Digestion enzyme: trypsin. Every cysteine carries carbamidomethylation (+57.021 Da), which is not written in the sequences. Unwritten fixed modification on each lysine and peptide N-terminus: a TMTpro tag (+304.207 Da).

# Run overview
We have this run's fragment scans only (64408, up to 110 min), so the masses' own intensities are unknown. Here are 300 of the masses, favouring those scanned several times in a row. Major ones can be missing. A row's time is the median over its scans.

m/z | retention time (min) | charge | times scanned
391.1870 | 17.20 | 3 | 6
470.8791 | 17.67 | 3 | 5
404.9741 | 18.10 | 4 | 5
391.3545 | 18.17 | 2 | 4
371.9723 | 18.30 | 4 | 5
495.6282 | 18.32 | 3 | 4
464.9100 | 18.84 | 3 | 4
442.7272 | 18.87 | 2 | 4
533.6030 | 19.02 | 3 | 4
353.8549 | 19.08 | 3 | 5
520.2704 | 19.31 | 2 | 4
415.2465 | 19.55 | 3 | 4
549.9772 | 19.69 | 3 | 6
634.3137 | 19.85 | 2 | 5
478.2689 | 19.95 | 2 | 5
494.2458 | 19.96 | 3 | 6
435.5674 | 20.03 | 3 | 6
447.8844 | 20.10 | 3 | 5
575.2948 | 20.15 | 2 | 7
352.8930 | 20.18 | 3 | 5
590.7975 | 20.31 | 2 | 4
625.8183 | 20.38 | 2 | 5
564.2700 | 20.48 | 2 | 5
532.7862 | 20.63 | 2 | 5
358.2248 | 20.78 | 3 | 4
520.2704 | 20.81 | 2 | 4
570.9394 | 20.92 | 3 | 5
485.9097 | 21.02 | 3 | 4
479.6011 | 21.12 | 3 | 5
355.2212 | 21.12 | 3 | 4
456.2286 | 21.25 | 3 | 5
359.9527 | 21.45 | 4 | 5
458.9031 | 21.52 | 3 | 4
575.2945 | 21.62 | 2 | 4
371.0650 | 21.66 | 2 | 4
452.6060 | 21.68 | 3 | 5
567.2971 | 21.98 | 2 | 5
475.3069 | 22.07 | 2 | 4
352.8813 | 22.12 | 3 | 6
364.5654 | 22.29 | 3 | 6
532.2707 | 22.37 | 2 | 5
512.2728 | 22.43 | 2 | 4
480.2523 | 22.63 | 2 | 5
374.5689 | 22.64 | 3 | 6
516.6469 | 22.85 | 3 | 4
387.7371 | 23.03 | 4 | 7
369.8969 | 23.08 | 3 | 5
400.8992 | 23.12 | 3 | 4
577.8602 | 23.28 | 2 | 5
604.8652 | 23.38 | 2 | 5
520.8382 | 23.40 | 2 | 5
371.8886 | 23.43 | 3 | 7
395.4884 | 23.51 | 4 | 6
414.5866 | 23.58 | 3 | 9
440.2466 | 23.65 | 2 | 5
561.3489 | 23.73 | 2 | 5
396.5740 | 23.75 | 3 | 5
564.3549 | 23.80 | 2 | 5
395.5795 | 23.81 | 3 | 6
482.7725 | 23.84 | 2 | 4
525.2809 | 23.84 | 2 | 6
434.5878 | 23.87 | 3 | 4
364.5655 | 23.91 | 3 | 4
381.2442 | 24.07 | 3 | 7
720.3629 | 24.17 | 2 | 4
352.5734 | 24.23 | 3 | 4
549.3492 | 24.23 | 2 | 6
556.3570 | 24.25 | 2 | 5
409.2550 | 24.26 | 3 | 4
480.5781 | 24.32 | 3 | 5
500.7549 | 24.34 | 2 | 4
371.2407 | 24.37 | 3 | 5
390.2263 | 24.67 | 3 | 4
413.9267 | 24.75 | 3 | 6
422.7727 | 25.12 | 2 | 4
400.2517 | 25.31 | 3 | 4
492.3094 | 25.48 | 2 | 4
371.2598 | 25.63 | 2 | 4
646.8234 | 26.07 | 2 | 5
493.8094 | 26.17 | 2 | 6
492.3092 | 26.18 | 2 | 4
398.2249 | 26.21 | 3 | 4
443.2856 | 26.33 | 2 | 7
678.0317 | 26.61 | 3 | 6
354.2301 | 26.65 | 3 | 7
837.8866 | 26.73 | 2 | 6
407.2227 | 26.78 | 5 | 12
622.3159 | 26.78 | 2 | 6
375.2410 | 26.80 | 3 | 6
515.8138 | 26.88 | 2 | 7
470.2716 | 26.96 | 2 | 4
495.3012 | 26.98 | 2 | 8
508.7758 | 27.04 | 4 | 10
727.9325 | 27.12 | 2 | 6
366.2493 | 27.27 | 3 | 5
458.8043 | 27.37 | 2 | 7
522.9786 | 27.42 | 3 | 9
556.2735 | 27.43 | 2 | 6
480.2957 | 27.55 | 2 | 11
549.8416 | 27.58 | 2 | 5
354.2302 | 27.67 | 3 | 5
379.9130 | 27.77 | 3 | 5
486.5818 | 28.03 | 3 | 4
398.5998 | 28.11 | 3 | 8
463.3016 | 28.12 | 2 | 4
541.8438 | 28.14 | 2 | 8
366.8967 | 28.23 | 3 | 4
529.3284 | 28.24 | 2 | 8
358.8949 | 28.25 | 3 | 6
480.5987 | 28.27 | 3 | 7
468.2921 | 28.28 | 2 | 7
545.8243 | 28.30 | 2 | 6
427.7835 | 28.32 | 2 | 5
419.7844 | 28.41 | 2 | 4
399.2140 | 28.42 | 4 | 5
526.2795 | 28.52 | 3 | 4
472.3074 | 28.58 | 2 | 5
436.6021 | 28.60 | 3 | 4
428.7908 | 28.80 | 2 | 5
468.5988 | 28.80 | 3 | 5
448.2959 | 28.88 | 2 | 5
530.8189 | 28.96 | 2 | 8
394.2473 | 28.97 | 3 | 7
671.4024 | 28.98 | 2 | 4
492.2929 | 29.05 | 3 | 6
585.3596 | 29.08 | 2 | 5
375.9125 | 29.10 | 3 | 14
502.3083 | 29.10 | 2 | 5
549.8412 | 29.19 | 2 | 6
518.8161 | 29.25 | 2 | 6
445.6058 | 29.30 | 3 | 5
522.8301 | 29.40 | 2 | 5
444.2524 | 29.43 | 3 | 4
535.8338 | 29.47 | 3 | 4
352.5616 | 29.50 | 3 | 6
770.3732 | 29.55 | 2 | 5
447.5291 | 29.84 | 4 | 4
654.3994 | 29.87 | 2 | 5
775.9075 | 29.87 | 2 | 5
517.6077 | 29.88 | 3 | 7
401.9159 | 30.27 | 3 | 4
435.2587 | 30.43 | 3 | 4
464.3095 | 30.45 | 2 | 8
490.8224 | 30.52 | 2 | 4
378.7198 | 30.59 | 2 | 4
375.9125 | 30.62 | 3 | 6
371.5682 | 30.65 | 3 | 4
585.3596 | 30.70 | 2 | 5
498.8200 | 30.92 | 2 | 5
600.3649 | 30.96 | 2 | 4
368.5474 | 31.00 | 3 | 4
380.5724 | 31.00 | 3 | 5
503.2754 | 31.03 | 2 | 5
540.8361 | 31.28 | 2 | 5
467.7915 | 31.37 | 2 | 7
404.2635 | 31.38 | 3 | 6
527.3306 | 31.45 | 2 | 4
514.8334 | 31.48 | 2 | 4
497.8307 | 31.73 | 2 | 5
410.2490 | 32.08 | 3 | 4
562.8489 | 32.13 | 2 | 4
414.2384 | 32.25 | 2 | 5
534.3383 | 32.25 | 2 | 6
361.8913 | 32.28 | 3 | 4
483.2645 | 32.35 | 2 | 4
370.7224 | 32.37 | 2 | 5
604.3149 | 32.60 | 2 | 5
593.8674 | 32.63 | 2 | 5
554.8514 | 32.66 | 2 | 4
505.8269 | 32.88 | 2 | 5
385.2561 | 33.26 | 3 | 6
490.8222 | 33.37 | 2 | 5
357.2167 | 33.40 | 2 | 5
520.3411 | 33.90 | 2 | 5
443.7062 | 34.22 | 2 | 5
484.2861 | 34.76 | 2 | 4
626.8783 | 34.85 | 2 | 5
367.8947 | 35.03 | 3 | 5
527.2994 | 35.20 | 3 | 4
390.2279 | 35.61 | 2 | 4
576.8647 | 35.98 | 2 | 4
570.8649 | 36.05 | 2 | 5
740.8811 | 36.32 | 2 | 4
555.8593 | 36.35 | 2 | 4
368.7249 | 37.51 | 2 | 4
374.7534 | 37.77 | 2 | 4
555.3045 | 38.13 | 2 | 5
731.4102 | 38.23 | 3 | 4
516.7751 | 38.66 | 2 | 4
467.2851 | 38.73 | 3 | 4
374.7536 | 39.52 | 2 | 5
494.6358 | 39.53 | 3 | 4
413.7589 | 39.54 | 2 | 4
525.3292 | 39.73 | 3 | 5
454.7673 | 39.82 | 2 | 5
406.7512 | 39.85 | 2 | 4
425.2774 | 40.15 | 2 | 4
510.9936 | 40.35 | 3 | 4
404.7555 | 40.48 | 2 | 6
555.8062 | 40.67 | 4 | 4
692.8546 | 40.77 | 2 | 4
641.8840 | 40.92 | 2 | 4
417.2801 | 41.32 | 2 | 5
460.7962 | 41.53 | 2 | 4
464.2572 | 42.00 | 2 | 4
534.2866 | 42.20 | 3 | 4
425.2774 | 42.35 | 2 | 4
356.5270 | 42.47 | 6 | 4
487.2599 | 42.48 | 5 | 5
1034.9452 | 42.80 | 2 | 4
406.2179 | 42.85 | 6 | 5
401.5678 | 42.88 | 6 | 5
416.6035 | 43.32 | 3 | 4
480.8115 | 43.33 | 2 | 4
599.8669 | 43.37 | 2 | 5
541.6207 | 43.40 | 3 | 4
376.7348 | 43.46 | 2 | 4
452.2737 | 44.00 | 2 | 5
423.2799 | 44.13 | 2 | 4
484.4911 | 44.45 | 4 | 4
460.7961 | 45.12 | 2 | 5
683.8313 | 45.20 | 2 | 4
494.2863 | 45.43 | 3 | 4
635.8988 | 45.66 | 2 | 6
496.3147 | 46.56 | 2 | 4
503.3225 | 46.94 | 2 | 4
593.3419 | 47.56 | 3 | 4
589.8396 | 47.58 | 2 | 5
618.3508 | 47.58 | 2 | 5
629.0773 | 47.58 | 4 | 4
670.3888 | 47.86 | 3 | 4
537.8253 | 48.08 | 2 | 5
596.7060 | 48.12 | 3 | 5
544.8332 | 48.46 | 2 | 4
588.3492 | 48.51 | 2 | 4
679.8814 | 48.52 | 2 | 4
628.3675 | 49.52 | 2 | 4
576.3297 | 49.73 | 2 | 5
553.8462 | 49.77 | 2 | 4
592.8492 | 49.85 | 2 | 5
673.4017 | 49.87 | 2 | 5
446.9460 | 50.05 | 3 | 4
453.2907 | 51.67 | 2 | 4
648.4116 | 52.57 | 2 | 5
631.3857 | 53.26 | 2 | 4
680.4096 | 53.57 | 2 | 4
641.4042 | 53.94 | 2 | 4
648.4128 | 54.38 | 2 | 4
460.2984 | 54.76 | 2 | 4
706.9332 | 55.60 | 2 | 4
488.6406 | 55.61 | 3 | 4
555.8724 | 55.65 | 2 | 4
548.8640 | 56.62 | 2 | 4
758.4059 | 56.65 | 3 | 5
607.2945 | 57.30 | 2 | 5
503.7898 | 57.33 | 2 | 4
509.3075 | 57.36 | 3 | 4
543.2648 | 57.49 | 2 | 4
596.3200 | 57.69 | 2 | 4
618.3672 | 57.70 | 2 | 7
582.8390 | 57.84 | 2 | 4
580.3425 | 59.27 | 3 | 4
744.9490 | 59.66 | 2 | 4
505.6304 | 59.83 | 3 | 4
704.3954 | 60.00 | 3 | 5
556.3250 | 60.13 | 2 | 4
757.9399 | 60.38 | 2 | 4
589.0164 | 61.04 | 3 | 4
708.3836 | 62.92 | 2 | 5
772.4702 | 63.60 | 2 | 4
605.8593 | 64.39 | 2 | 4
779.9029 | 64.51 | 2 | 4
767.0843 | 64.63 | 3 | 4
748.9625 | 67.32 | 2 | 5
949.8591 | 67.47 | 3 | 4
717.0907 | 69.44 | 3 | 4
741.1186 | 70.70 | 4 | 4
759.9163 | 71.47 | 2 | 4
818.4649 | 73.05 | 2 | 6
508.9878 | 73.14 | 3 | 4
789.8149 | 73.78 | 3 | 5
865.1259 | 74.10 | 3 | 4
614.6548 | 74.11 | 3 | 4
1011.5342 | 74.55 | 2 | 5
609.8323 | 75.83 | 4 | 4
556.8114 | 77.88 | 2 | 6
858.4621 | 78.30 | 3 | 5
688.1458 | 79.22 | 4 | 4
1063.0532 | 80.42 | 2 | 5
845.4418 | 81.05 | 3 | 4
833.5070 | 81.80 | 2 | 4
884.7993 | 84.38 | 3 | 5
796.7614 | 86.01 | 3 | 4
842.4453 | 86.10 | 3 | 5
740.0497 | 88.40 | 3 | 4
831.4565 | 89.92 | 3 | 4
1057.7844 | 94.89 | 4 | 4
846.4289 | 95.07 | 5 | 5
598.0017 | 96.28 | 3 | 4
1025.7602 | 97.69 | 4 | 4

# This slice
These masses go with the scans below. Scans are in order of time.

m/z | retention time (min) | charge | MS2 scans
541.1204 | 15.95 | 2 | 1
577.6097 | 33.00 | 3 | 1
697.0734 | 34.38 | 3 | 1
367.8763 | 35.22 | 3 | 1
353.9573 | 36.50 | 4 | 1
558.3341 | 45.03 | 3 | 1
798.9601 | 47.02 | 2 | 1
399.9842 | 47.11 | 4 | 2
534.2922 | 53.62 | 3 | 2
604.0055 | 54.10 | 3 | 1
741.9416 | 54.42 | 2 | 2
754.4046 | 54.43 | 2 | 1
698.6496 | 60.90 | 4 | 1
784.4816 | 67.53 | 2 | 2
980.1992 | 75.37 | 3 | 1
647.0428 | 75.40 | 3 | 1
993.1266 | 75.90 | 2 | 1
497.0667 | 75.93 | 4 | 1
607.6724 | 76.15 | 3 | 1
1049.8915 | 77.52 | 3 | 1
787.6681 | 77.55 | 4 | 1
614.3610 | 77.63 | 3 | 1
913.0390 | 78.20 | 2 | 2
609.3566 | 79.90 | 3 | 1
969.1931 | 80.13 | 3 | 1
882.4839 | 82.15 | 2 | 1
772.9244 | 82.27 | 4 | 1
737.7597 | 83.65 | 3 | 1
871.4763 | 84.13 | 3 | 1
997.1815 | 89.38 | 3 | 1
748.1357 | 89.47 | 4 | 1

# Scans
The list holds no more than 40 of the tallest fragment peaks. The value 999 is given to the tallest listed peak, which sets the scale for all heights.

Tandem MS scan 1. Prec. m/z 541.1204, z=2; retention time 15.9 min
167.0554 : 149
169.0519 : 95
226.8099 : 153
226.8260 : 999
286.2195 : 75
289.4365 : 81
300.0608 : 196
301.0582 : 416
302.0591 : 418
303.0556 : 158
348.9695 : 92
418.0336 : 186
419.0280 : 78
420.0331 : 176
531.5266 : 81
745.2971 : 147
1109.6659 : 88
Proposed peptide: not identified

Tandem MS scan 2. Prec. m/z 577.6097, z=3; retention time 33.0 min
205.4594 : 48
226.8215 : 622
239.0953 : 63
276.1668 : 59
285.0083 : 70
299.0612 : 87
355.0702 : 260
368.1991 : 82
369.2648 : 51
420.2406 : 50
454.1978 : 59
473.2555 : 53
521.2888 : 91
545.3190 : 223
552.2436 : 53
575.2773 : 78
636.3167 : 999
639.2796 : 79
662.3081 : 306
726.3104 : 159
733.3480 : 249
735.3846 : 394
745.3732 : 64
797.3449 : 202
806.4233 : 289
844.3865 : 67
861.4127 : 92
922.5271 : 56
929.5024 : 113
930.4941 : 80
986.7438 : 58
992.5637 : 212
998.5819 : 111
Proposed peptide: DTDVAQASSEM[Oxidation]TR
Confidence: 0.99
Lower-ranked matches: none
Peak annotations: 276.1668: y2 +TR, 552.2436: y4 +EM[Oxidation], 639.2796: y5 +S, 726.3104: y6 +S, 797.3449: y7 +A, 420.2406: b1 +D, 521.2888: b2 +T, 636.3167: b3 +D, 735.3846: b4 +V, 806.4233: b5 +A, 575.2773: y5-64, 662.3081: y6-64, 733.3480: y7-64, 454.1978: y8-18(2+)

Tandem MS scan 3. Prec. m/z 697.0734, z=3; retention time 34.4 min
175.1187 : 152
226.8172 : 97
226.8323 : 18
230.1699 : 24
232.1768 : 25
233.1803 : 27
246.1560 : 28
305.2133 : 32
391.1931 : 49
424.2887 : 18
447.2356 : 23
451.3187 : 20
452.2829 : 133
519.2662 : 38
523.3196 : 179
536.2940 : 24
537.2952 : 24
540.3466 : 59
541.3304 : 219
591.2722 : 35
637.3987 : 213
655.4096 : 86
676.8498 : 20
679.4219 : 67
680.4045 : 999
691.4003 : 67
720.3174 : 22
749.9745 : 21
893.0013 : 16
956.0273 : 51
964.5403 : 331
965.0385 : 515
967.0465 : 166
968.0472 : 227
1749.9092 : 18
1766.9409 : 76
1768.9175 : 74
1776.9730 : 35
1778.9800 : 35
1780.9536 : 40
Proposed peptide: KAKEEAESER
Confidence: 0.90
Lower-ranked matches: none
Peak annotations: 175.1187: y1 +R, 391.1931: y3 +SE, 591.2722: y5 +AE, 720.3174: y6 +E, 676.8498: y9(2+) +AKE, 749.9745: b5(2+), 691.4003: p-17(3+), 305.2133: intact tag

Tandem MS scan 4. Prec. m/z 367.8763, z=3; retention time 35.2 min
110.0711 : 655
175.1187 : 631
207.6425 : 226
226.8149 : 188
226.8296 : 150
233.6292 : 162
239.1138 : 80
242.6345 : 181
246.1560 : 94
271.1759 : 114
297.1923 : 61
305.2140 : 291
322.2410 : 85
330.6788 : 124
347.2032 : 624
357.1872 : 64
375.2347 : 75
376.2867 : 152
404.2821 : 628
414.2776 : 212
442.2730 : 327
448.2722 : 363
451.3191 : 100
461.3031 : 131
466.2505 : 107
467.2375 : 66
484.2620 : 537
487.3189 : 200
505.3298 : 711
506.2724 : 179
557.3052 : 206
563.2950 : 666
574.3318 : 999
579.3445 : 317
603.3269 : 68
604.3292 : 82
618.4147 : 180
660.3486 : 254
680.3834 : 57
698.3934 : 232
Proposed peptide: HPGMSLR
Confidence: 0.90
Lower-ranked matches: none
Peak annotations: 175.1187: y1 +R, 375.2347: y3 +SL, 506.2724: y4 +M, 563.2950: y5 +G, 660.3486: y6 +P, 330.6788: y6(2+), 442.2730: b1 +H, 271.1759: y2-17, 414.2776: a1, 110.0711: immonium H, 305.2140: intact tag

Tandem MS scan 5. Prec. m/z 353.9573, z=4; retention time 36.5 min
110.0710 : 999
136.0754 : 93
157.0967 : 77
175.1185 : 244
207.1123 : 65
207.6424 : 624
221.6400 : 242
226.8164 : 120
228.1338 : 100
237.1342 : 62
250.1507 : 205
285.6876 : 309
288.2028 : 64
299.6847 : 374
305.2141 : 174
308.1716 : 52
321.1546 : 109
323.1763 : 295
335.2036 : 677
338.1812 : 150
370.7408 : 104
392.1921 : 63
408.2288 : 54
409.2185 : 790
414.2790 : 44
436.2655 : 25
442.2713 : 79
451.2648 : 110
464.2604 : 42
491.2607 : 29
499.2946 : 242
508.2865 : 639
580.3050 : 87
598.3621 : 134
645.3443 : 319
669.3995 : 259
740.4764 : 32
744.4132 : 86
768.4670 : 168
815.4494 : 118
Proposed peptide: HGVAVHVAYR
Confidence: 0.99
Lower-ranked matches: none
Peak annotations: 175.1185: y1 +R, 338.1812: y2 +Y, 409.2185: y3 +A, 508.2865: y4 +V, 645.3443: y5 +H, 323.1763: y5(2+), 744.4132: y6 +V, 815.4494: y7 +A, 408.2288: y7(2+), 442.2713: b1 +H, 221.6400: b1(2+), 499.2946: b2 +G, 250.1507: b2(2+), 598.3621: b3 +V, 299.6847: b3(2+), 669.3995: b4 +A, 335.2036: b4(2+), 768.4670: b5 +V, 321.1546: y2-17, 392.1921: y3-17, 491.2607: y4-17, 414.2790: a1, 740.4764: a5, 157.0967: int(GV), 228.1338: int(GVA), 237.1342: int(VH), 308.1716: int(AVH), 110.0710: immonium H, 136.0754: immonium Y, 305.2141: intact tag

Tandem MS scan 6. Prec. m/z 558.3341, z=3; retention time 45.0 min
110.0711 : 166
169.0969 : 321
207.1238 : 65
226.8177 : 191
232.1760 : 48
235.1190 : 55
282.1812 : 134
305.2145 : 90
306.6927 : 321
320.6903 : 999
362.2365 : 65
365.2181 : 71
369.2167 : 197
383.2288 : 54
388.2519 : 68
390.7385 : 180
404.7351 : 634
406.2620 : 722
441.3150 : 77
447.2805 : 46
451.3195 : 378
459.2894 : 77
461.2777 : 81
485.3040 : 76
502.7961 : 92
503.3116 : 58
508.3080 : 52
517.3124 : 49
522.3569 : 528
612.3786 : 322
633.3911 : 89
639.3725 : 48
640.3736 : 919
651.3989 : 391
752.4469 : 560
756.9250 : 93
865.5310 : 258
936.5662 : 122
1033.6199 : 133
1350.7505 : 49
Proposed peptide: TPHPALTEAK
Confidence: 0.99
Lower-ranked matches: none
Peak annotations: 451.3195: y1 +K, 522.3569: y2 +A, 651.3989: y3 +E, 752.4469: y4 +T, 865.5310: y5 +L, 936.5662: y6 +A, 1033.6199: y7 +P, 517.3124: y7(2+), 406.2620: b1 +T, 503.3116: b2 +P, 640.3736: b3 +H, 320.6903: b3(2+), 369.2167: b4(2+) +P, 404.7351: b5(2+) +A, 461.2777: b6(2+) +L, 633.3911: y3-18, 508.3080: y7-18(2+), 485.3040: b2-18, 502.7961: b7-18(2+), 612.3786: a3, 169.0969: int(PA), 207.1238: int(PH-28), 235.1190: int(PH), 282.1812: int(PAL), 383.2288: int(PALT), 110.0711: immonium H, 305.2145: intact tag

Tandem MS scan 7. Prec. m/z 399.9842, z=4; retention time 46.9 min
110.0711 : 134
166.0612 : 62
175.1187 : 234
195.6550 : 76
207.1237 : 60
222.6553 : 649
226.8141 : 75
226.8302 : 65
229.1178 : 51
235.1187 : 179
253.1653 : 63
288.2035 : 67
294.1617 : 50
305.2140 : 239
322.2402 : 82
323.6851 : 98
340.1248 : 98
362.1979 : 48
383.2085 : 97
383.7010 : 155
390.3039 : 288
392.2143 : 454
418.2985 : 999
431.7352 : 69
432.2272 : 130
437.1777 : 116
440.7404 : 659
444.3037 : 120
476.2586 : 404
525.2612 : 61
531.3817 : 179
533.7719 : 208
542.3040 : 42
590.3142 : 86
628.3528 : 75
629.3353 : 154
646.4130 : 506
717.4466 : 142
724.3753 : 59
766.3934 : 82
Proposed peptide: ILDAPHSDLRR
Confidence: 0.99
Lower-ranked matches: none
Peak annotations: 175.1187: y1 +R, 444.3037: y3 +LR, 222.6553: y3(2+), 323.6851: y5(2+) +SD, 392.2143: y6(2+) +H, 440.7404: y7(2+) +P, 294.1617: y7(3+), 476.2586: y8(2+) +A, 533.7719: y9(2+) +D, 590.3142: y10(2+) +L, 418.2985: b1 +I, 531.3817: b2 +L, 646.4130: b3 +D, 717.4466: b4 +A, 542.3040: y4-17, 628.3528: y5-18, 629.3353: y5-17, 766.3934: y6-17, 383.2085: y6-18(2+), 383.7010: y6-17(2+), 431.7352: y7-18(2+), 432.2272: y7-17(2+), 525.2612: y9-17(2+), 390.3039: a1, 207.1237: int(PH-28), 229.1178: int(LD), 235.1187: int(PH), 340.1248: int(HSD), 437.1777: int(PHSD), 110.0711: immonium H, 305.2140: intact tag

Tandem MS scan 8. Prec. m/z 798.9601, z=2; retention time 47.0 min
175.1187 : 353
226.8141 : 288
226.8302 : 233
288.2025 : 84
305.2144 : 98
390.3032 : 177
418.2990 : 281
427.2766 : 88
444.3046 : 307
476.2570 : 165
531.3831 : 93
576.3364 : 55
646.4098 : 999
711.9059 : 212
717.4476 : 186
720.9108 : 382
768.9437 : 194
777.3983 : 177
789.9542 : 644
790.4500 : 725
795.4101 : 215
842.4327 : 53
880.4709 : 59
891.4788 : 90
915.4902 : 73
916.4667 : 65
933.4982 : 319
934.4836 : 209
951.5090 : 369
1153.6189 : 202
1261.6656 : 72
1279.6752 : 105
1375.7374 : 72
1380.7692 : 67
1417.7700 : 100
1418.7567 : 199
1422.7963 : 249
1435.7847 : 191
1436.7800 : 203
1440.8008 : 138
Same neutral mass as scan 7, in a different charge state and at about the same time. Shared peaks include scan 7's b1, b2, b3, b4, y1, y3 and y8(2+).
Proposed peptide: ILDAPHSDLRR
Confidence: 0.99
Lower-ranked matches: none
Peak annotations: 175.1187: y1 +R, 444.3046: y3 +LR, 880.4709: y7, 951.5090: y8 +A, 476.2570: y8(2+), 418.2990: b1 +I, 531.3831: b2 +L, 646.4098: b3 +D, 717.4476: b4 +A, 1153.6189: b8, 1422.7963: b10 +LR, 711.9059: b10(2+), 427.2766: y3-17, 933.4982: y8-18, 934.4836: y8-17, 390.3032: a1, 789.9542: p-18(2+), 790.4500: p-17(2+), 305.2144: intact tag

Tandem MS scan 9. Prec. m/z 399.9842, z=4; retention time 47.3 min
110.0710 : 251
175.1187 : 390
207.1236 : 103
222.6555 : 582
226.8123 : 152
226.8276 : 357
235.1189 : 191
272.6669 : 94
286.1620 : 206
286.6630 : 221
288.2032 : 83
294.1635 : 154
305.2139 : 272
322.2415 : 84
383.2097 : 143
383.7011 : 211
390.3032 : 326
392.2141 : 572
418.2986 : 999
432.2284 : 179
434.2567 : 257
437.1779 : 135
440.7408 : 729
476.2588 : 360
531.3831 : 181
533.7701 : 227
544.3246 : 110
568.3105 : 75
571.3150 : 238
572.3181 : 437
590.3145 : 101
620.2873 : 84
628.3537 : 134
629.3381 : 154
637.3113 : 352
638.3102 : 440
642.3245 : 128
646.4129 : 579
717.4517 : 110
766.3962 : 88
Same precursor as scan 7 and at about the same time. The peaks in common include scan 7's y1, y3(2+), y6(2+), y7(2+), y7(3+), y8(2+), y9(2+) and y10(2+).
Proposed peptide: ILDAPHSDLRR
Confidence: 0.99
Lower-ranked matches: none
Peak annotations: 175.1187: y1 +R, 222.6555: y3(2+) +LR, 392.2141: y6(2+) +HSD, 440.7408: y7(2+) +P, 294.1635: y7(3+), 476.2588: y8(2+) +A, 533.7701: y9(2+) +D, 590.3145: y10(2+) +L, 418.2986: b1 +I, 531.3831: b2 +L, 646.4129: b3 +D, 717.4517: b4 +A, 628.3537: y5-18, 629.3381: y5-17, 766.3962: y6-17, 383.2097: y6-18(2+), 383.7011: y6-17(2+), 432.2284: y7-17(2+), 568.3105: b8-18(2+), 390.3032: a1, 207.1236: int(PH-28), 235.1189: int(PH), 437.1779: int(PHSD), 110.0710: immonium H, 305.2139: intact tag

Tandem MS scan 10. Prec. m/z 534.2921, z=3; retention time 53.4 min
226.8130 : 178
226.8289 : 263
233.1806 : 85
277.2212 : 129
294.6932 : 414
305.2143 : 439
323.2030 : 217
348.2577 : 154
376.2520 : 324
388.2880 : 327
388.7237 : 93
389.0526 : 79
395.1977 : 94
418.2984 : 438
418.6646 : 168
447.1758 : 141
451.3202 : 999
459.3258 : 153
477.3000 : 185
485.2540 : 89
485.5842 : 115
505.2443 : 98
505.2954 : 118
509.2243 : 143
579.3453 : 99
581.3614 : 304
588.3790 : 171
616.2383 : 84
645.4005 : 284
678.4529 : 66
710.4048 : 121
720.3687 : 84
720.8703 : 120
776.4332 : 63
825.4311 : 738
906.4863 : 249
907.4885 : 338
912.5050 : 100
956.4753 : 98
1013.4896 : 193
Proposed peptide: LYEDMGHK
Confidence: 0.99
Lower-ranked matches: none
Peak annotations: 451.3202: y1 +K, 588.3790: y2 +H, 294.6932: y2(2+), 645.4005: y3 +G, 323.2030: y3(2+), 776.4332: y4 +M, 388.7237: y4(2+), 395.1977: y7(3+) +YED, 418.2984: b1 +L, 581.3614: b2 +Y, 710.4048: b3 +E, 825.4311: b4 +D, 956.4753: b5 +M, 1013.4896: b6 +G, 305.2143: intact tag

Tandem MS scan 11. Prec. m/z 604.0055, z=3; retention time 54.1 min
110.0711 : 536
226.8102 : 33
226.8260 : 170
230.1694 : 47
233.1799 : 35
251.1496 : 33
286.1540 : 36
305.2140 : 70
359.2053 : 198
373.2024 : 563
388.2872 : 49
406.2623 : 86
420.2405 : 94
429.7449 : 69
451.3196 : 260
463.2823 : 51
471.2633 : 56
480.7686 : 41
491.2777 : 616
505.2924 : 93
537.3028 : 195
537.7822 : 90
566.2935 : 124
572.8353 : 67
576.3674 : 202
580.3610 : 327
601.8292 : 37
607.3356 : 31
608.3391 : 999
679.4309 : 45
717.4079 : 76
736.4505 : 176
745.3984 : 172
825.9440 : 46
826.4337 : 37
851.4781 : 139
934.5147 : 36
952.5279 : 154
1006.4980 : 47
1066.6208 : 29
Proposed peptide: TMAHLTDGVEK
Confidence: 0.99
Lower-ranked matches: none
Peak annotations: 451.3196: y1 +K, 580.3610: y2 +E, 679.4309: y3 +V, 736.4505: y4 +G, 851.4781: y5 +D, 952.5279: y6 +T, 406.2623: b1 +T, 537.3028: b2 +M, 608.3391: b3 +A, 745.3984: b4 +H, 373.2024: b4(2+), 429.7449: b5(2+) +L, 537.7822: b7(2+) +TD, 566.2935: b8(2+) +G, 934.5147: y6-18, 471.2633: b6-18(2+), 717.4079: a4, 251.1496: int(HL), 110.0711: immonium H, 305.2140: intact tag

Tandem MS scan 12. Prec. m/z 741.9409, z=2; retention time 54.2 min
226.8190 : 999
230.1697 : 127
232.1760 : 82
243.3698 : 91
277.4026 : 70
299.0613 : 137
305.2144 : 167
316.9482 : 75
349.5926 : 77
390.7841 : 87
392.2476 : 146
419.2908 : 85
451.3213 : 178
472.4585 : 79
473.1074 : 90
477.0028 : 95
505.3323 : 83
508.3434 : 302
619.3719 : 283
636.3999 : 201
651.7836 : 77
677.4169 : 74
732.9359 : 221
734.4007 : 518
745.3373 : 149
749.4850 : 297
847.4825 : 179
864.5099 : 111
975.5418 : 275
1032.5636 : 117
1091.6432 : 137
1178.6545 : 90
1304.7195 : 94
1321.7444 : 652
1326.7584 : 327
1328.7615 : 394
Proposed peptide: SLNDLQGK
Confidence: 0.99
Lower-ranked matches: none
Peak annotations: 451.3213: y1 +K, 508.3434: y2 +G, 636.3999: y3 +Q, 749.4850: y4 +L, 864.5099: y5 +D, 1091.6432: y7 +LN, 392.2476: b1 +S, 505.3323: b2 +L, 619.3719: b3 +N, 734.4007: b4 +D, 847.4825: b5 +L, 975.5418: b6 +Q, 1032.5636: b7 +G, 732.9359: p-18(2+), 305.2144: intact tag

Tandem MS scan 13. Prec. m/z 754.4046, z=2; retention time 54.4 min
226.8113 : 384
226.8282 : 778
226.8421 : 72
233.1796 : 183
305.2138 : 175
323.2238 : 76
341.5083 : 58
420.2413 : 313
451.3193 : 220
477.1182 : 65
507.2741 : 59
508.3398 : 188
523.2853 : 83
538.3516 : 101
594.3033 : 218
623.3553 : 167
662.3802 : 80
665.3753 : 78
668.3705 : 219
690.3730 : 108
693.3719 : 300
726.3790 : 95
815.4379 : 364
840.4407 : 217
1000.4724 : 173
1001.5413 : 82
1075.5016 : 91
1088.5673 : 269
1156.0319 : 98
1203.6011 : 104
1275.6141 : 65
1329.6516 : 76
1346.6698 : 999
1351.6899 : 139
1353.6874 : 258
Proposed peptide: DSSVFCGK
Confidence: 0.99
Lower-ranked matches: none
Peak annotations: 451.3193: y1 +K, 508.3398: y2 +G, 668.3705: y3 +C, 815.4379: y4 +F, 1001.5413: y6 +SV, 1088.5673: y7 +S, 420.2413: b1 +D, 507.2741: b2 +S, 594.3033: b3 +S, 693.3719: b4 +V, 840.4407: b5 +F, 1000.4724: b6 +C, 665.3753: a4, 305.2138: intact tag

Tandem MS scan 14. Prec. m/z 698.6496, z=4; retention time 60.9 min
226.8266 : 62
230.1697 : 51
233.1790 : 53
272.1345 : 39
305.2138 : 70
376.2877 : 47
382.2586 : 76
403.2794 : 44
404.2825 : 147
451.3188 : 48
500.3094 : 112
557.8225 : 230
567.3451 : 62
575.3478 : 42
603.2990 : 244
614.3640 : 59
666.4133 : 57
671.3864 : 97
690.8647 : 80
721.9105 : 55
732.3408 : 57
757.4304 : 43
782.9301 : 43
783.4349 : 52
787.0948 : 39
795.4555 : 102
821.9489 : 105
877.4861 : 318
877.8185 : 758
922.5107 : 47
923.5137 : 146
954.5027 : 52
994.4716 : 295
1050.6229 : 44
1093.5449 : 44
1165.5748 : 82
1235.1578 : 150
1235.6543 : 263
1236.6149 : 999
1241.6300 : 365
Proposed peptide: KFDDINTAEVTGEGVRK
Confidence: 0.99
Lower-ranked matches: none
Peak annotations: 451.3188: y1 +K, 382.2586: y4(2+) +GVR, 1050.6229: y7 +TGE, 575.3478: y8(2+) +V, 782.9301: y12(2+), 954.5027: y15(2+) +DDI, 500.3094: b3(2+) +KFD, 557.8225: b4(2+) +D, 614.3640: b5(2+) +I, 671.3864: b6(2+) +N, 721.9105: b7(2+) +T, 757.4304: b8(2+) +A, 821.9489: b9(2+) +E, 305.2138: intact tag, 783.4349: y12(2+) 13C
Another precursor seems to contribute: VYVEGAWNR [z=2] - 567.3451: b2, 603.2990: y5, 666.4133: b3, 732.3408: y6, 795.4555: b4, 923.5137: b6, 994.4716: y8

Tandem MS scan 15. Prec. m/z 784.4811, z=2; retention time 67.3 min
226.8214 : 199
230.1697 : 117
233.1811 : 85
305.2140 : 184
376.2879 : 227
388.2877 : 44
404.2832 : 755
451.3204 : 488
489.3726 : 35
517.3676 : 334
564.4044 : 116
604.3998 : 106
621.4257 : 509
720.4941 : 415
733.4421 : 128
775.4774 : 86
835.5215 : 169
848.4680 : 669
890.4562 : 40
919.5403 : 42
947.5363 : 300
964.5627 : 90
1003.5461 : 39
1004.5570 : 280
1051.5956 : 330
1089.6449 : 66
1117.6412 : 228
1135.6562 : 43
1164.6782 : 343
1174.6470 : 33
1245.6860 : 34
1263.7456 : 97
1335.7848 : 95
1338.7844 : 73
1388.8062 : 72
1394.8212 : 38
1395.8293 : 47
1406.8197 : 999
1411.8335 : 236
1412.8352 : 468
Proposed peptide: VISEDVGLK
Confidence: 0.99
Lower-ranked matches: none
Peak annotations: 451.3204: y1 +K, 564.4044: y2 +L, 621.4257: y3 +G, 720.4941: y4 +V, 835.5215: y5 +D, 964.5627: y6 +E, 1051.5956: y7 +S, 1164.6782: y8 +I, 404.2832: b1 +V, 517.3676: b2 +I, 604.3998: b3 +S, 733.4421: b4 +E, 848.4680: b5 +D, 947.5363: b6 +V, 1004.5570: b7 +G, 1117.6412: b8 +L, 376.2879: a1, 489.3726: a2, 919.5403: a6, 1089.6449: a8, 775.4774: p-18(2+), 305.2140: intact tag

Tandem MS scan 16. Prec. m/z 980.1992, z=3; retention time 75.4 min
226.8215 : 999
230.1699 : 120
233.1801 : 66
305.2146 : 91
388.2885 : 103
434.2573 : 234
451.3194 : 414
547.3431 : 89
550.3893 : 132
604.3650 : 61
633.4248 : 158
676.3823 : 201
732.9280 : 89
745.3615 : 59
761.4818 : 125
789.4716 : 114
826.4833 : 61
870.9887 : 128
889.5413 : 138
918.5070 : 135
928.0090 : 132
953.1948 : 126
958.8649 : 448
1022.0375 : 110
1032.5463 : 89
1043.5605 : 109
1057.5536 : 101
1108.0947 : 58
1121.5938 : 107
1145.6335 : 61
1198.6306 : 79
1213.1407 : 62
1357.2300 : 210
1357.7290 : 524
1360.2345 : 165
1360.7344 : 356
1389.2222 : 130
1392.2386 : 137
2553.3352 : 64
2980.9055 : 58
Proposed peptide: EIELENKFENMGAQM[Oxidation]VK
Confidence: 0.99
Lower-ranked matches: none
Peak annotations: 451.3194: y1 +K, 550.3893: y2 +V, 1198.6306: y8, 434.2573: b1 +E, 547.3431: b2 +I, 676.3823: b3 +E, 789.4716: b4 +L, 918.5070: b5 +E, 1032.5463: b6 +N, 732.9280: b7(2+) +K, 870.9887: b9(2+) +FE, 928.0090: b10(2+) +N, 1022.0375: b12(2+) +MG, 1057.5536: b13(2+) +A, 1121.5938: b14(2+) +Q, 633.4248: y3-64, 761.4818: y4-64, 889.5413: y6-64, 958.8649: p-64(3+), 305.2146: intact tag

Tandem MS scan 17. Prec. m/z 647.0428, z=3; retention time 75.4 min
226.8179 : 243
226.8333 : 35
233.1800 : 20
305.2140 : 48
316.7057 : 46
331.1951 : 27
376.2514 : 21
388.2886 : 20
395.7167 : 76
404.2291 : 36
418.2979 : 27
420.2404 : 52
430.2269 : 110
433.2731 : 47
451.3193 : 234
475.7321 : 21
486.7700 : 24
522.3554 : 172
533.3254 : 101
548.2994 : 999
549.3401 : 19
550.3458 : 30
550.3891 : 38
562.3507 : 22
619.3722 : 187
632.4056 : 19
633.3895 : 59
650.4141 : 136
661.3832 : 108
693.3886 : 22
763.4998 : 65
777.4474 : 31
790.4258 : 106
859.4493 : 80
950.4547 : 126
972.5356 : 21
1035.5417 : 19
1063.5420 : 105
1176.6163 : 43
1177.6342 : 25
Proposed peptide: DLQECLLIQAK
Confidence: 0.99
Lower-ranked matches: none
Peak annotations: 451.3193: y1 +K, 522.3554: y2 +A, 650.4141: y3 +Q, 763.4998: y4 +I, 420.2404: b1 +D, 533.3254: b2 +L, 661.3832: b3 +Q, 790.4258: b4 +E, 950.4547: b5 +C, 1063.5420: b6 +L, 1176.6163: b7 +L, 632.4056: y3-18, 633.3895: a3, 1035.5417: a6, 305.2140: intact tag

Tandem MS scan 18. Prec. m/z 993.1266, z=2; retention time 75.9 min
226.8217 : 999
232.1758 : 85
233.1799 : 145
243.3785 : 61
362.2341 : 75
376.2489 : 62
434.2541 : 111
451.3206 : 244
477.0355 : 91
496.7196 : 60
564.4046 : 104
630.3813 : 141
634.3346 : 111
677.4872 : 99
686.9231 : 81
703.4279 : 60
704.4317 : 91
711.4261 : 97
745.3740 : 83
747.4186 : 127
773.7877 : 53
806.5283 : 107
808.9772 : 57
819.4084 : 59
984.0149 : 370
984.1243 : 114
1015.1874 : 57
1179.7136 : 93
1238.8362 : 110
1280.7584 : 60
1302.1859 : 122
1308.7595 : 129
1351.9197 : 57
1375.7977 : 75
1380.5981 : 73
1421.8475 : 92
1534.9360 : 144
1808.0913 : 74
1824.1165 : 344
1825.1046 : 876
Proposed peptide: EAEIKELLK
Confidence: 0.99
Lower-ranked matches: none
Peak annotations: 451.3206: y1 +K, 564.4046: y2 +L, 677.4872: y3 +L, 806.5283: y4 +E, 1238.8362: y5 +K, 1351.9197: y6 +I, 434.2541: b1 +E, 634.3346: b3 +AE, 747.4186: b4 +I, 1179.7136: b5 +K, 1308.7595: b6 +E, 1421.8475: b7 +L, 711.4261: b7(2+), 1534.9360: b8 +L, 984.1243: p-18(2+)

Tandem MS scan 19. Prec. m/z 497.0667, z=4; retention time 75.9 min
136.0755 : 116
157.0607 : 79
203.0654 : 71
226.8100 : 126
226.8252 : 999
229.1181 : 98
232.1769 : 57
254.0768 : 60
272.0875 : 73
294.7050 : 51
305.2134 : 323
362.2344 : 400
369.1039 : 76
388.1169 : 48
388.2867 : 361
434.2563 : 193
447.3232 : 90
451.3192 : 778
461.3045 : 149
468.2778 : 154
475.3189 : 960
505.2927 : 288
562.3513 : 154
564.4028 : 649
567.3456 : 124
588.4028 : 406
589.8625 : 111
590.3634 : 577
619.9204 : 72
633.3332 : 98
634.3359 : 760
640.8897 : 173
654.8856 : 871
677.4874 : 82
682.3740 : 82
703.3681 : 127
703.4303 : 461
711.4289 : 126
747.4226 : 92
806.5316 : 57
Same neutral mass as scan 18, at another charge and at about the same time. Recurring here: scan 18's b1, b3, b4, b7(2+), y1, y2, y3 and y4.
Proposed peptide: EAEIKELLK
Confidence: 0.99
Lower-ranked matches: none
Peak annotations: 451.3192: y1 +K, 564.4028: y2 +L, 677.4874: y3 +L, 806.5316: y4 +E, 619.9204: y5(2+) +K, 434.2563: b1 +E, 505.2927: b2 +A, 634.3359: b3 +E, 747.4226: b4 +I, 590.3634: b5(2+) +K, 654.8856: b6(2+) +E, 711.4289: b7(2+) +L, 562.3513: int(KE), 305.2134: intact tag

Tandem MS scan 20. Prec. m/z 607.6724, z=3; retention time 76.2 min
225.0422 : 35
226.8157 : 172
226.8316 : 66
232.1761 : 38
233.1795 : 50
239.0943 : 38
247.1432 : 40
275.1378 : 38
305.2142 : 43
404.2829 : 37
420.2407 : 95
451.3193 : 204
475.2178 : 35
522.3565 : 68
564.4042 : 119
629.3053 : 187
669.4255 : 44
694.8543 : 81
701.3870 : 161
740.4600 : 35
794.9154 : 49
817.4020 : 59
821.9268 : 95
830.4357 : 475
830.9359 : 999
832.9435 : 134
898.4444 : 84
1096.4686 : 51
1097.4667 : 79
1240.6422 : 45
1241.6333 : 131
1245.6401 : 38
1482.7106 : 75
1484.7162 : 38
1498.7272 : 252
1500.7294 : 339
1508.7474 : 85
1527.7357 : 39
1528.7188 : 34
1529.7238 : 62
Proposed peptide: unknown

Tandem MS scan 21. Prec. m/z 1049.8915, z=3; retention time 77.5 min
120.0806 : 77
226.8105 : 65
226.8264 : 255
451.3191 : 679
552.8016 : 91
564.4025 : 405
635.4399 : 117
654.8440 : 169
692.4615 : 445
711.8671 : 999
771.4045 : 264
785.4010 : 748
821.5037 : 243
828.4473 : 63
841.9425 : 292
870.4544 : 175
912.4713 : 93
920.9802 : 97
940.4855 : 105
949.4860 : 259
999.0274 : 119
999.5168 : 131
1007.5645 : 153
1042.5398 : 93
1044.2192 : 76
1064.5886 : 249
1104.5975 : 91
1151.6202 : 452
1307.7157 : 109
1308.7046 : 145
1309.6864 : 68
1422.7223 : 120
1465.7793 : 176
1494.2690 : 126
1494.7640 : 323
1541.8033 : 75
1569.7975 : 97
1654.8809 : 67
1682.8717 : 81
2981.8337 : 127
Proposed peptide: NRELSAEGFNFIGTGVSGGEEGALK
Confidence: 0.99
Lower-ranked matches: none
Peak annotations: 451.3191: y1 +K, 564.4025: y2 +L, 635.4399: y3 +A, 692.4615: y4 +G, 821.5037: y5 +E, 1007.5645: y7 +GE, 1064.5886: y8 +G, 1151.6202: y9 +S, 1307.7157: y11 +GV, 1465.7793: y13 +GT, 1104.5975: b7, 552.8016: b7(2+), 654.8440: b9(2+) +GF, 1422.7223: b10 +N, 711.8671: b10(2+), 1569.7975: b11 +F, 785.4010: b11(2+), 1682.8717: b12 +I, 841.9425: b12(2+), 870.4544: b13(2+) +G, 920.9802: b14(2+) +T, 949.4860: b15(2+) +G, 999.0274: b16(2+) +V, 1042.5398: b17(2+) +S, 912.4713: b14-17(2+), 940.4855: b15-18(2+), 1541.8033: a11, 1654.8809: a12, 1044.2192: p-17(3+), 120.0806: immonium F

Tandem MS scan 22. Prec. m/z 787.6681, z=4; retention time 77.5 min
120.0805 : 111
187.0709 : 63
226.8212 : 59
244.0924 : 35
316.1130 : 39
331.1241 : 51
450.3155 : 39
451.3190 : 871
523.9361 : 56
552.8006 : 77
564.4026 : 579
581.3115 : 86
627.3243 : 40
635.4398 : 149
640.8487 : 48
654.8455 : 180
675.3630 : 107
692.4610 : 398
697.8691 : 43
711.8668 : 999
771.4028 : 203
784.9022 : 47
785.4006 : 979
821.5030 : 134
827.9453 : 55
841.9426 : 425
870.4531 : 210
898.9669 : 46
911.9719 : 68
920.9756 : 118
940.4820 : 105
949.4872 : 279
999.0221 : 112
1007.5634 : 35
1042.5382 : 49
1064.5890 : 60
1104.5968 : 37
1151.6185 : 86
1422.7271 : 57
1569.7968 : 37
Same neutral mass as scan 21, at another charge and at about the same time. Recurring here: scan 21's y1, y2, y3, y4, y5, y7, y8 and y9.
Proposed peptide: NRELSAEGFNFIGTGVSGGEEGALK
Confidence: 0.99
Lower-ranked matches: none
Peak annotations: 451.3190: y1 +K, 564.4026: y2 +L, 635.4398: y3 +A, 692.4610: y4 +G, 821.5030: y5 +E, 1007.5634: y7 +GE, 1064.5890: y8 +G, 1151.6185: y9 +S, 1104.5968: b7, 552.8006: b7(2+), 581.3115: b8(2+) +G, 654.8455: b9(2+) +F, 1422.7271: b10 +N, 711.8668: b10(2+), 1569.7968: b11 +F, 785.4006: b11(2+), 841.9426: b12(2+) +I, 870.4531: b13(2+) +G, 920.9756: b14(2+) +T, 949.4872: b15(2+) +G, 999.0221: b16(2+) +V, 1042.5382: b17(2+) +S, 911.9719: b14-18(2+), 940.4820: b15-18(2+), 187.0709: int(EG), 244.0924: int(GGE), 316.1130: int(GEE), 331.1241: int(SGGE), 120.0805: immonium F

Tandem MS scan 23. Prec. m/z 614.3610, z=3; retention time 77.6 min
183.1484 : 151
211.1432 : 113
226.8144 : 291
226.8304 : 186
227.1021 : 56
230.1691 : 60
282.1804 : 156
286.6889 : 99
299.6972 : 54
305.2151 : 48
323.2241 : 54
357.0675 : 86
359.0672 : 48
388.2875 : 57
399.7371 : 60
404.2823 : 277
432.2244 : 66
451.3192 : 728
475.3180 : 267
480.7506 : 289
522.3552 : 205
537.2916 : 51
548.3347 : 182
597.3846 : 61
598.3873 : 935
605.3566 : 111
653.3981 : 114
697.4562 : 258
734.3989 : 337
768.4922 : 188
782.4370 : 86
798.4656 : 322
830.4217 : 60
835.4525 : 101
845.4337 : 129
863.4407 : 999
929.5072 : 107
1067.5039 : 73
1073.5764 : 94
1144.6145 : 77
Proposed peptide: no peptide assigned

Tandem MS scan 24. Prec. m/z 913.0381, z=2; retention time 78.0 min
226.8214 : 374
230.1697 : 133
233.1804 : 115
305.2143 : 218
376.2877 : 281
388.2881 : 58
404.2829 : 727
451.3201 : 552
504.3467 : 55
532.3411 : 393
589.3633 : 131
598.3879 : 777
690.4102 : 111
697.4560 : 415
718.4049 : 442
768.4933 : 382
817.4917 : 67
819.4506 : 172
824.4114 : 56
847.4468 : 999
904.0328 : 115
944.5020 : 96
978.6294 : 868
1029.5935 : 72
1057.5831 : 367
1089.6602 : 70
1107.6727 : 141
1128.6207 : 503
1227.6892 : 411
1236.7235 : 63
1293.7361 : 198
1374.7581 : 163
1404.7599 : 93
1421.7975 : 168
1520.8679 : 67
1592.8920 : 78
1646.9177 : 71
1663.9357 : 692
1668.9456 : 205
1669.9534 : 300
Proposed peptide: VQGEEPLAVFK
Confidence: 0.99
Lower-ranked matches: none
Peak annotations: 451.3201: y1 +K, 598.3879: y2 +F, 697.4560: y3 +V, 768.4933: y4 +A, 978.6294: y6 +PL, 1107.6727: y7 +E, 1236.7235: y8 +E, 1293.7361: y9 +G, 1421.7975: y10 +Q, 404.2829: b1 +V, 532.3411: b2 +Q, 589.3633: b3 +G, 718.4049: b4 +E, 847.4468: b5 +E, 944.5020: b6 +P, 1057.5831: b7 +L, 1128.6207: b8 +A, 1227.6892: b9 +V, 1374.7581: b10 +F, 1089.6602: y7-18, 1404.7599: y10-17, 376.2877: a1, 504.3467: a2, 690.4102: a4, 819.4506: a5, 1029.5935: a7, 904.0328: p-18(2+), 305.2143: intact tag

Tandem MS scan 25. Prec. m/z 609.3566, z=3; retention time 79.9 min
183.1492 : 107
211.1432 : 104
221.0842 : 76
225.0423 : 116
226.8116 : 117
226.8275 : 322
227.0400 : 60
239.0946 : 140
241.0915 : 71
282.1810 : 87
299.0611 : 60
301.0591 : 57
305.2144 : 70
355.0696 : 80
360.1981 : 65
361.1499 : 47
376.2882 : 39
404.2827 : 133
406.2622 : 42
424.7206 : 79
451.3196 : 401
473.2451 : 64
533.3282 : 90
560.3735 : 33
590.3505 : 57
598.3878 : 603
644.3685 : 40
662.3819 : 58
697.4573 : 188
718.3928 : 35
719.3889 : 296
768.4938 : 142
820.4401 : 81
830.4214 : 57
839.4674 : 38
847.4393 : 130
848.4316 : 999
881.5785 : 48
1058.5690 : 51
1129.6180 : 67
Compared with scan 24, this peptide measures about 0.99 Da heavier. Recurring here: scan 24's b1, y1, y2, y3 and y4. Moved by the same mass: scan 24's b2 to 533.3282, b3 to 590.3505, b4 to 719.3889, b5 to 848.4316, b7 to 1058.5690.
Proposed peptide: VQ[Deamidated]GEEPLAVFK
Confidence: 0.99
Lower-ranked matches: none
Peak annotations: 451.3196: y1 +K, 598.3878: y2 +F, 697.4573: y3 +V, 768.4938: y4 +A, 881.5785: y5 +L, 404.2827: b1 +V, 533.3282: b2 +Q[Deamidated], 590.3505: b3 +G, 719.3889: b4 +E, 848.4316: b5 +E, 1058.5690: b7 +PL, 830.4214: b5-18, 376.2882: a1, 820.4401: a5, 183.1492: int(PL-28), 211.1432: int(PL), 282.1810: int(PLA), 305.2144: intact tag

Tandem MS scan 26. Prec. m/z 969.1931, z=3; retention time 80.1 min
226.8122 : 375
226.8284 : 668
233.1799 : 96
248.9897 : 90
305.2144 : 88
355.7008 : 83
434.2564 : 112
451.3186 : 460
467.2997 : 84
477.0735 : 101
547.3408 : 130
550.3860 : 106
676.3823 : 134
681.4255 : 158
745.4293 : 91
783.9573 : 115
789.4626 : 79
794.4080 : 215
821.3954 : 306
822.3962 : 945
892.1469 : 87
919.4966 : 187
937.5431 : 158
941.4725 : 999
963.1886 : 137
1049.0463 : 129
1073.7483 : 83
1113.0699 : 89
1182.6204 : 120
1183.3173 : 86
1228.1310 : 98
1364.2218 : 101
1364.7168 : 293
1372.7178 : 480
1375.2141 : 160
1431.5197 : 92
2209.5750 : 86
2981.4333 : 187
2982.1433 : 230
Relative to scan 16, the neutral mass is about 33.02 Da lighter. The peaks in common include scan 16's b1, b2, b3, b4, y1 and y2.
Proposed peptide: EIELEN[Ammonia-loss]KFENMGAQMVK
Confidence: 0.60
Lower-ranked matches: EIELENKFEN[Ammonia-loss]MGAQMVK - 0.10
Peak annotations for the leading candidate: 451.3186: y1 +K, 550.3860: y2 +V, 681.4255: y3 +M, 937.5431: y6 +GAQ, 1182.6204: y8 +NM, 434.2564: b1 +E, 547.3408: b2 +I, 676.3823: b3 +E, 789.4626: b4 +L, 919.4966: b10(2+), 1049.0463: b13(2+) +MGA, 1113.0699: b14(2+) +Q, 1228.1310: b16(2+) +MV, 963.1886: p-18(3+), 305.2144: intact tag

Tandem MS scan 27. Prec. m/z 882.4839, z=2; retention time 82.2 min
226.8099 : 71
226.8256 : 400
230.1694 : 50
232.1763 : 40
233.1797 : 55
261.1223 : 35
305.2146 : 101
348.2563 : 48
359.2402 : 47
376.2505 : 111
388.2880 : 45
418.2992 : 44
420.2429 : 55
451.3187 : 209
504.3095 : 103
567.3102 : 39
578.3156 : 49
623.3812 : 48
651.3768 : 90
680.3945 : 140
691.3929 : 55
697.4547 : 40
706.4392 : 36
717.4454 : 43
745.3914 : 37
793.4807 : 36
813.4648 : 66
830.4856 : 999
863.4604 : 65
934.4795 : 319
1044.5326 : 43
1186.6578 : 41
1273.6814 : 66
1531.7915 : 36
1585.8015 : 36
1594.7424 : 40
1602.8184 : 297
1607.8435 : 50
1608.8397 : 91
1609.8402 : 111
Proposed peptide: GQ[Deamidated]SLQDPFLNALR
Confidence: 0.70
Lower-ranked matches: none
Peak annotations: 359.2402: y3 +ALR, 830.4856: y7, 1186.6578: y10 +LQD, 1273.6814: y11 +S, 578.3156: b3 +GQ[Deamidated]S, 691.3929: b4 +L, 934.4795: b6 +QD, 813.4648: y7-17, 305.2146: intact tag

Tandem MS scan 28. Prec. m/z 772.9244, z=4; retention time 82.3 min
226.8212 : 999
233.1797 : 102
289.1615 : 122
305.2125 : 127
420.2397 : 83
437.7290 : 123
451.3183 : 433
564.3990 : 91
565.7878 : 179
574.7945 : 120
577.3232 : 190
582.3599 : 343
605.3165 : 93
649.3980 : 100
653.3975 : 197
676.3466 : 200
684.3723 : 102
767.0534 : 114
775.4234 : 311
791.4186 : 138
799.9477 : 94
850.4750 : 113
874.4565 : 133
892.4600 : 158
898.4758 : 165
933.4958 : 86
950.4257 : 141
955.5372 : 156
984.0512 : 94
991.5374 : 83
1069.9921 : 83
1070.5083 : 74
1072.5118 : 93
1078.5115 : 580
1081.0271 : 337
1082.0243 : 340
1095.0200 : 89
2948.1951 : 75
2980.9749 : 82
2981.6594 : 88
Proposed peptide: ANSVDTVMGPLTWDEKGDLK
Confidence: 0.99
Lower-ranked matches: none
Peak annotations: 451.3183: y1 +K, 564.3990: y2 +L, 649.3980: y6(2+), 799.9477: y8(2+) +WD, 850.4750: y9(2+) +T, 955.5372: y11(2+) +PL, 984.0512: y12(2+) +G, 577.3232: b3 +ANS, 791.4186: b5 +VD, 892.4600: b6 +T, 991.5374: b7 +V, 874.4565: b6-18, 305.2125: intact tag

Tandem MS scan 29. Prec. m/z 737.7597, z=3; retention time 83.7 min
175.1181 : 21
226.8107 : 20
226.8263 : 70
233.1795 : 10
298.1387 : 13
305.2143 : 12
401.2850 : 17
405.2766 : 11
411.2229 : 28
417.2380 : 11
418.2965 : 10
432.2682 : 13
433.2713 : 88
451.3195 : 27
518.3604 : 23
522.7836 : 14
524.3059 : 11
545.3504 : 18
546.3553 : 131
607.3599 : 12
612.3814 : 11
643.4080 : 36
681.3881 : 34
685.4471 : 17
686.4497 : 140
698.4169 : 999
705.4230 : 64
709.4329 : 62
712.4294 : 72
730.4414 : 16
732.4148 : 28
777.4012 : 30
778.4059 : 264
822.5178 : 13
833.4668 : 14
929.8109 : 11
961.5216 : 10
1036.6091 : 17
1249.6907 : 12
Proposed peptide: LQADTQTLDVLPPQVLR
Confidence: 0.99
Lower-ranked matches: none
Peak annotations: 175.1181: y1 +R, 612.3814: y5, 709.4329: y6 +P, 822.5178: y7 +L, 1036.6091: y9 +DV, 418.2965: b1 +L, 546.3553: b2 +Q, 732.4148: b4 +AD, 833.4668: b5 +T, 961.5216: b6 +Q, 681.3881: y12-17(2+), 518.3604: a2, 305.2143: intact tag

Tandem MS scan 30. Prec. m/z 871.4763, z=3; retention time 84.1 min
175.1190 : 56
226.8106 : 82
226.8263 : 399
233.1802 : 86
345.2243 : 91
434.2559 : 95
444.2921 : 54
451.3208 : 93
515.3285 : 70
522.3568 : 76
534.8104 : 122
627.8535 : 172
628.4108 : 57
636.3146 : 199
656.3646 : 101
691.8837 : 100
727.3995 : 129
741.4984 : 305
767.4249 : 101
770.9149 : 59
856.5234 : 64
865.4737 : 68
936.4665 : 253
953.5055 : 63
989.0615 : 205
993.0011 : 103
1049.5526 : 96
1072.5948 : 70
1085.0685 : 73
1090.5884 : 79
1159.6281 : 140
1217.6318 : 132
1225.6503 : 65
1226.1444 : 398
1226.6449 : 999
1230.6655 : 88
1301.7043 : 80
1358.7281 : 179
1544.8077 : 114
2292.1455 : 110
Proposed peptide: ESDKWGAASSEDLLAVIGR
Confidence: 0.99
Lower-ranked matches: none
Peak annotations: 175.1190: y1 +R, 345.2243: y3 +IG, 444.2921: y4 +V, 515.3285: y5 +A, 628.4108: y6 +L, 741.4984: y7 +L, 856.5234: y8 +D, 1072.5948: y10 +SE, 1159.6281: y11 +S, 1230.6655: y12 +A, 1301.7043: y13 +A, 1358.7281: y14 +G, 1544.8077: y15 +W, 989.0615: y16(2+) +K, 434.2559: b1 +E, 636.3146: b3 +SD, 534.8104: b4(2+) +K, 627.8535: b5(2+) +W, 656.3646: b6(2+) +G, 691.8837: b7(2+) +A, 727.3995: b8(2+) +A, 770.9149: b9(2+) +S, 936.4665: b12(2+) +SED, 993.0011: b13(2+) +L, 1049.5526: b14(2+) +L, 1085.0685: b15(2+) +A, 865.4737: p-18(3+)

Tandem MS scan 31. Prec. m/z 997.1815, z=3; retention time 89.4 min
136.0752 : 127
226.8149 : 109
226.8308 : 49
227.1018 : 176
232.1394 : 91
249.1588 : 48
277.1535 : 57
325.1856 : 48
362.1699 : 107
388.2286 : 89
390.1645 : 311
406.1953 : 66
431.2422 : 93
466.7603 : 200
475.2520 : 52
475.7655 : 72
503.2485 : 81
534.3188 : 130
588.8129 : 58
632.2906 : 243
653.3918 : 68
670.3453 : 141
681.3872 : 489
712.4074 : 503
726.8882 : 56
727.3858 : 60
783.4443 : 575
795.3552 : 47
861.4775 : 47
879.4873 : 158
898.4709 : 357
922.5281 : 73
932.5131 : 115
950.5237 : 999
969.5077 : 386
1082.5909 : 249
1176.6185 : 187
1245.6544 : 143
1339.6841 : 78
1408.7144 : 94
Proposed peptide: TQFPTAPEYLEYYLADAPVQGVGR
Confidence: 0.99
Lower-ranked matches: none
Peak annotations: 232.1394: y2 +GR, 388.2286: y4 +GV, 712.4074: y7 +PVQ, 783.4443: y8 +A, 898.4709: y9 +D, 969.5077: y10 +A, 1082.5909: y11 +L, 1245.6544: y12 +Y, 1408.7144: y13 +Y, 534.3188: b2 +TQ, 681.3872: b3 +F, 879.4873: b5 +PT, 950.5237: b6 +A, 1176.6185: b8 +PE, 1339.6841: b9 +Y, 861.4775: b5-18, 932.5131: b6-18, 653.3918: a3, 922.5281: a6, 227.1018: int(PE), 249.1588: int(YL-28), 277.1535: int(YL), 325.1856: int(PVQ), 390.1645: int(PEY), 406.1953: int(EYL), 503.2485: int(PEYL), 632.2906: int(PEYLE), 795.3552: int(PEYLEY), 136.0752: immonium Y

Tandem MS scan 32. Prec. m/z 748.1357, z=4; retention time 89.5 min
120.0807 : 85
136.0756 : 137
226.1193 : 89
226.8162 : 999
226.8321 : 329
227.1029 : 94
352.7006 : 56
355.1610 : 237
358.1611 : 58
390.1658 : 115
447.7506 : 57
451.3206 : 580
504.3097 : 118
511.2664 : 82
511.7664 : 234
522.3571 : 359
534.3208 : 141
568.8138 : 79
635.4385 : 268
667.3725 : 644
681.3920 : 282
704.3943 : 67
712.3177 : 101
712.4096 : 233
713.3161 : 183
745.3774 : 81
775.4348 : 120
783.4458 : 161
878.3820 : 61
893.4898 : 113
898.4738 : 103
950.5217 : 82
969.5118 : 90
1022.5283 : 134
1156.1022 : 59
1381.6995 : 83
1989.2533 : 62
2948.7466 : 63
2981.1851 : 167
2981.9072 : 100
The same neutral mass as scan 31, at another charge and at about the same time. The peaks in common include scan 31's b2, b3, b6, y7, y8, y9 and y10.
Proposed peptide: TQFPTAPEYLEYYLADAPVQGVGR
Confidence: 0.90
Lower-ranked matches: none
Peak annotations: 712.4096: y7, 783.4458: y8 +A, 898.4738: y9 +D, 969.5118: y10 +A, 534.3208: b2 +TQ, 681.3920: b3 +F, 950.5217: b6 +PTA, 120.0807: immonium F, 136.0756: immonium Y

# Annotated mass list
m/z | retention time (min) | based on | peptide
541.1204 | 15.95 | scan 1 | unassigned
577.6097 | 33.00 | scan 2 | DTDVAQASSEM[Oxidation]TR
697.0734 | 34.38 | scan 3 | KAKEEAESER
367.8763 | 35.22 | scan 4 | HPGMSLR
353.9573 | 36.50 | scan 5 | HGVAVHVAYR
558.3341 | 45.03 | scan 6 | TPHPALTEAK
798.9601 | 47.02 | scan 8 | ILDAPHSDLRR
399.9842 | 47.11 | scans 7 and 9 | ILDAPHSDLRR
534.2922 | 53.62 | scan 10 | LYEDMGHK
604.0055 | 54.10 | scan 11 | TMAHLTDGVEK
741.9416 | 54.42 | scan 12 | SLNDLQGK
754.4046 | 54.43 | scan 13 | DSSVFCGK
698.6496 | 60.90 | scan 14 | KFDDINTAEVTGEGVRK
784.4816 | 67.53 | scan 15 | VISEDVGLK
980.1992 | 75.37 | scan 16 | EIELENKFENMGAQM[Oxidation]VK
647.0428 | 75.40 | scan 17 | DLQECLLIQAK
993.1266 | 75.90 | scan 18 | EAEIKELLK
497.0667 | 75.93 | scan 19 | EAEIKELLK
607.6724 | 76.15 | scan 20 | unassigned
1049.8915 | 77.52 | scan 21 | NRELSAEGFNFIGTGVSGGEEGALK
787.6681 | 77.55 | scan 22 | NRELSAEGFNFIGTGVSGGEEGALK
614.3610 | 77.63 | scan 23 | unassigned
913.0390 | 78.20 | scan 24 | VQGEEPLAVFK
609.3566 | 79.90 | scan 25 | VQ[Deamidated]GEEPLAVFK
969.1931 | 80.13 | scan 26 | EIELEN[Ammonia-loss]KFENMGAQMVK (uncertain)
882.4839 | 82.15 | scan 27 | GQ[Deamidated]SLQDPFLNALR (uncertain)
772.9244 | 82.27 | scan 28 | ANSVDTVMGPLTWDEKGDLK
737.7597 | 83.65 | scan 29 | LQADTQTLDVLPPQVLR
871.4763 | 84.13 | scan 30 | ESDKWGAASSEDLLAVIGR
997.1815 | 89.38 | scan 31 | TQFPTAPEYLEYYLADAPVQGVGR
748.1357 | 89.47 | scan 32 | TQFPTAPEYLEYYLADAPVQGVGR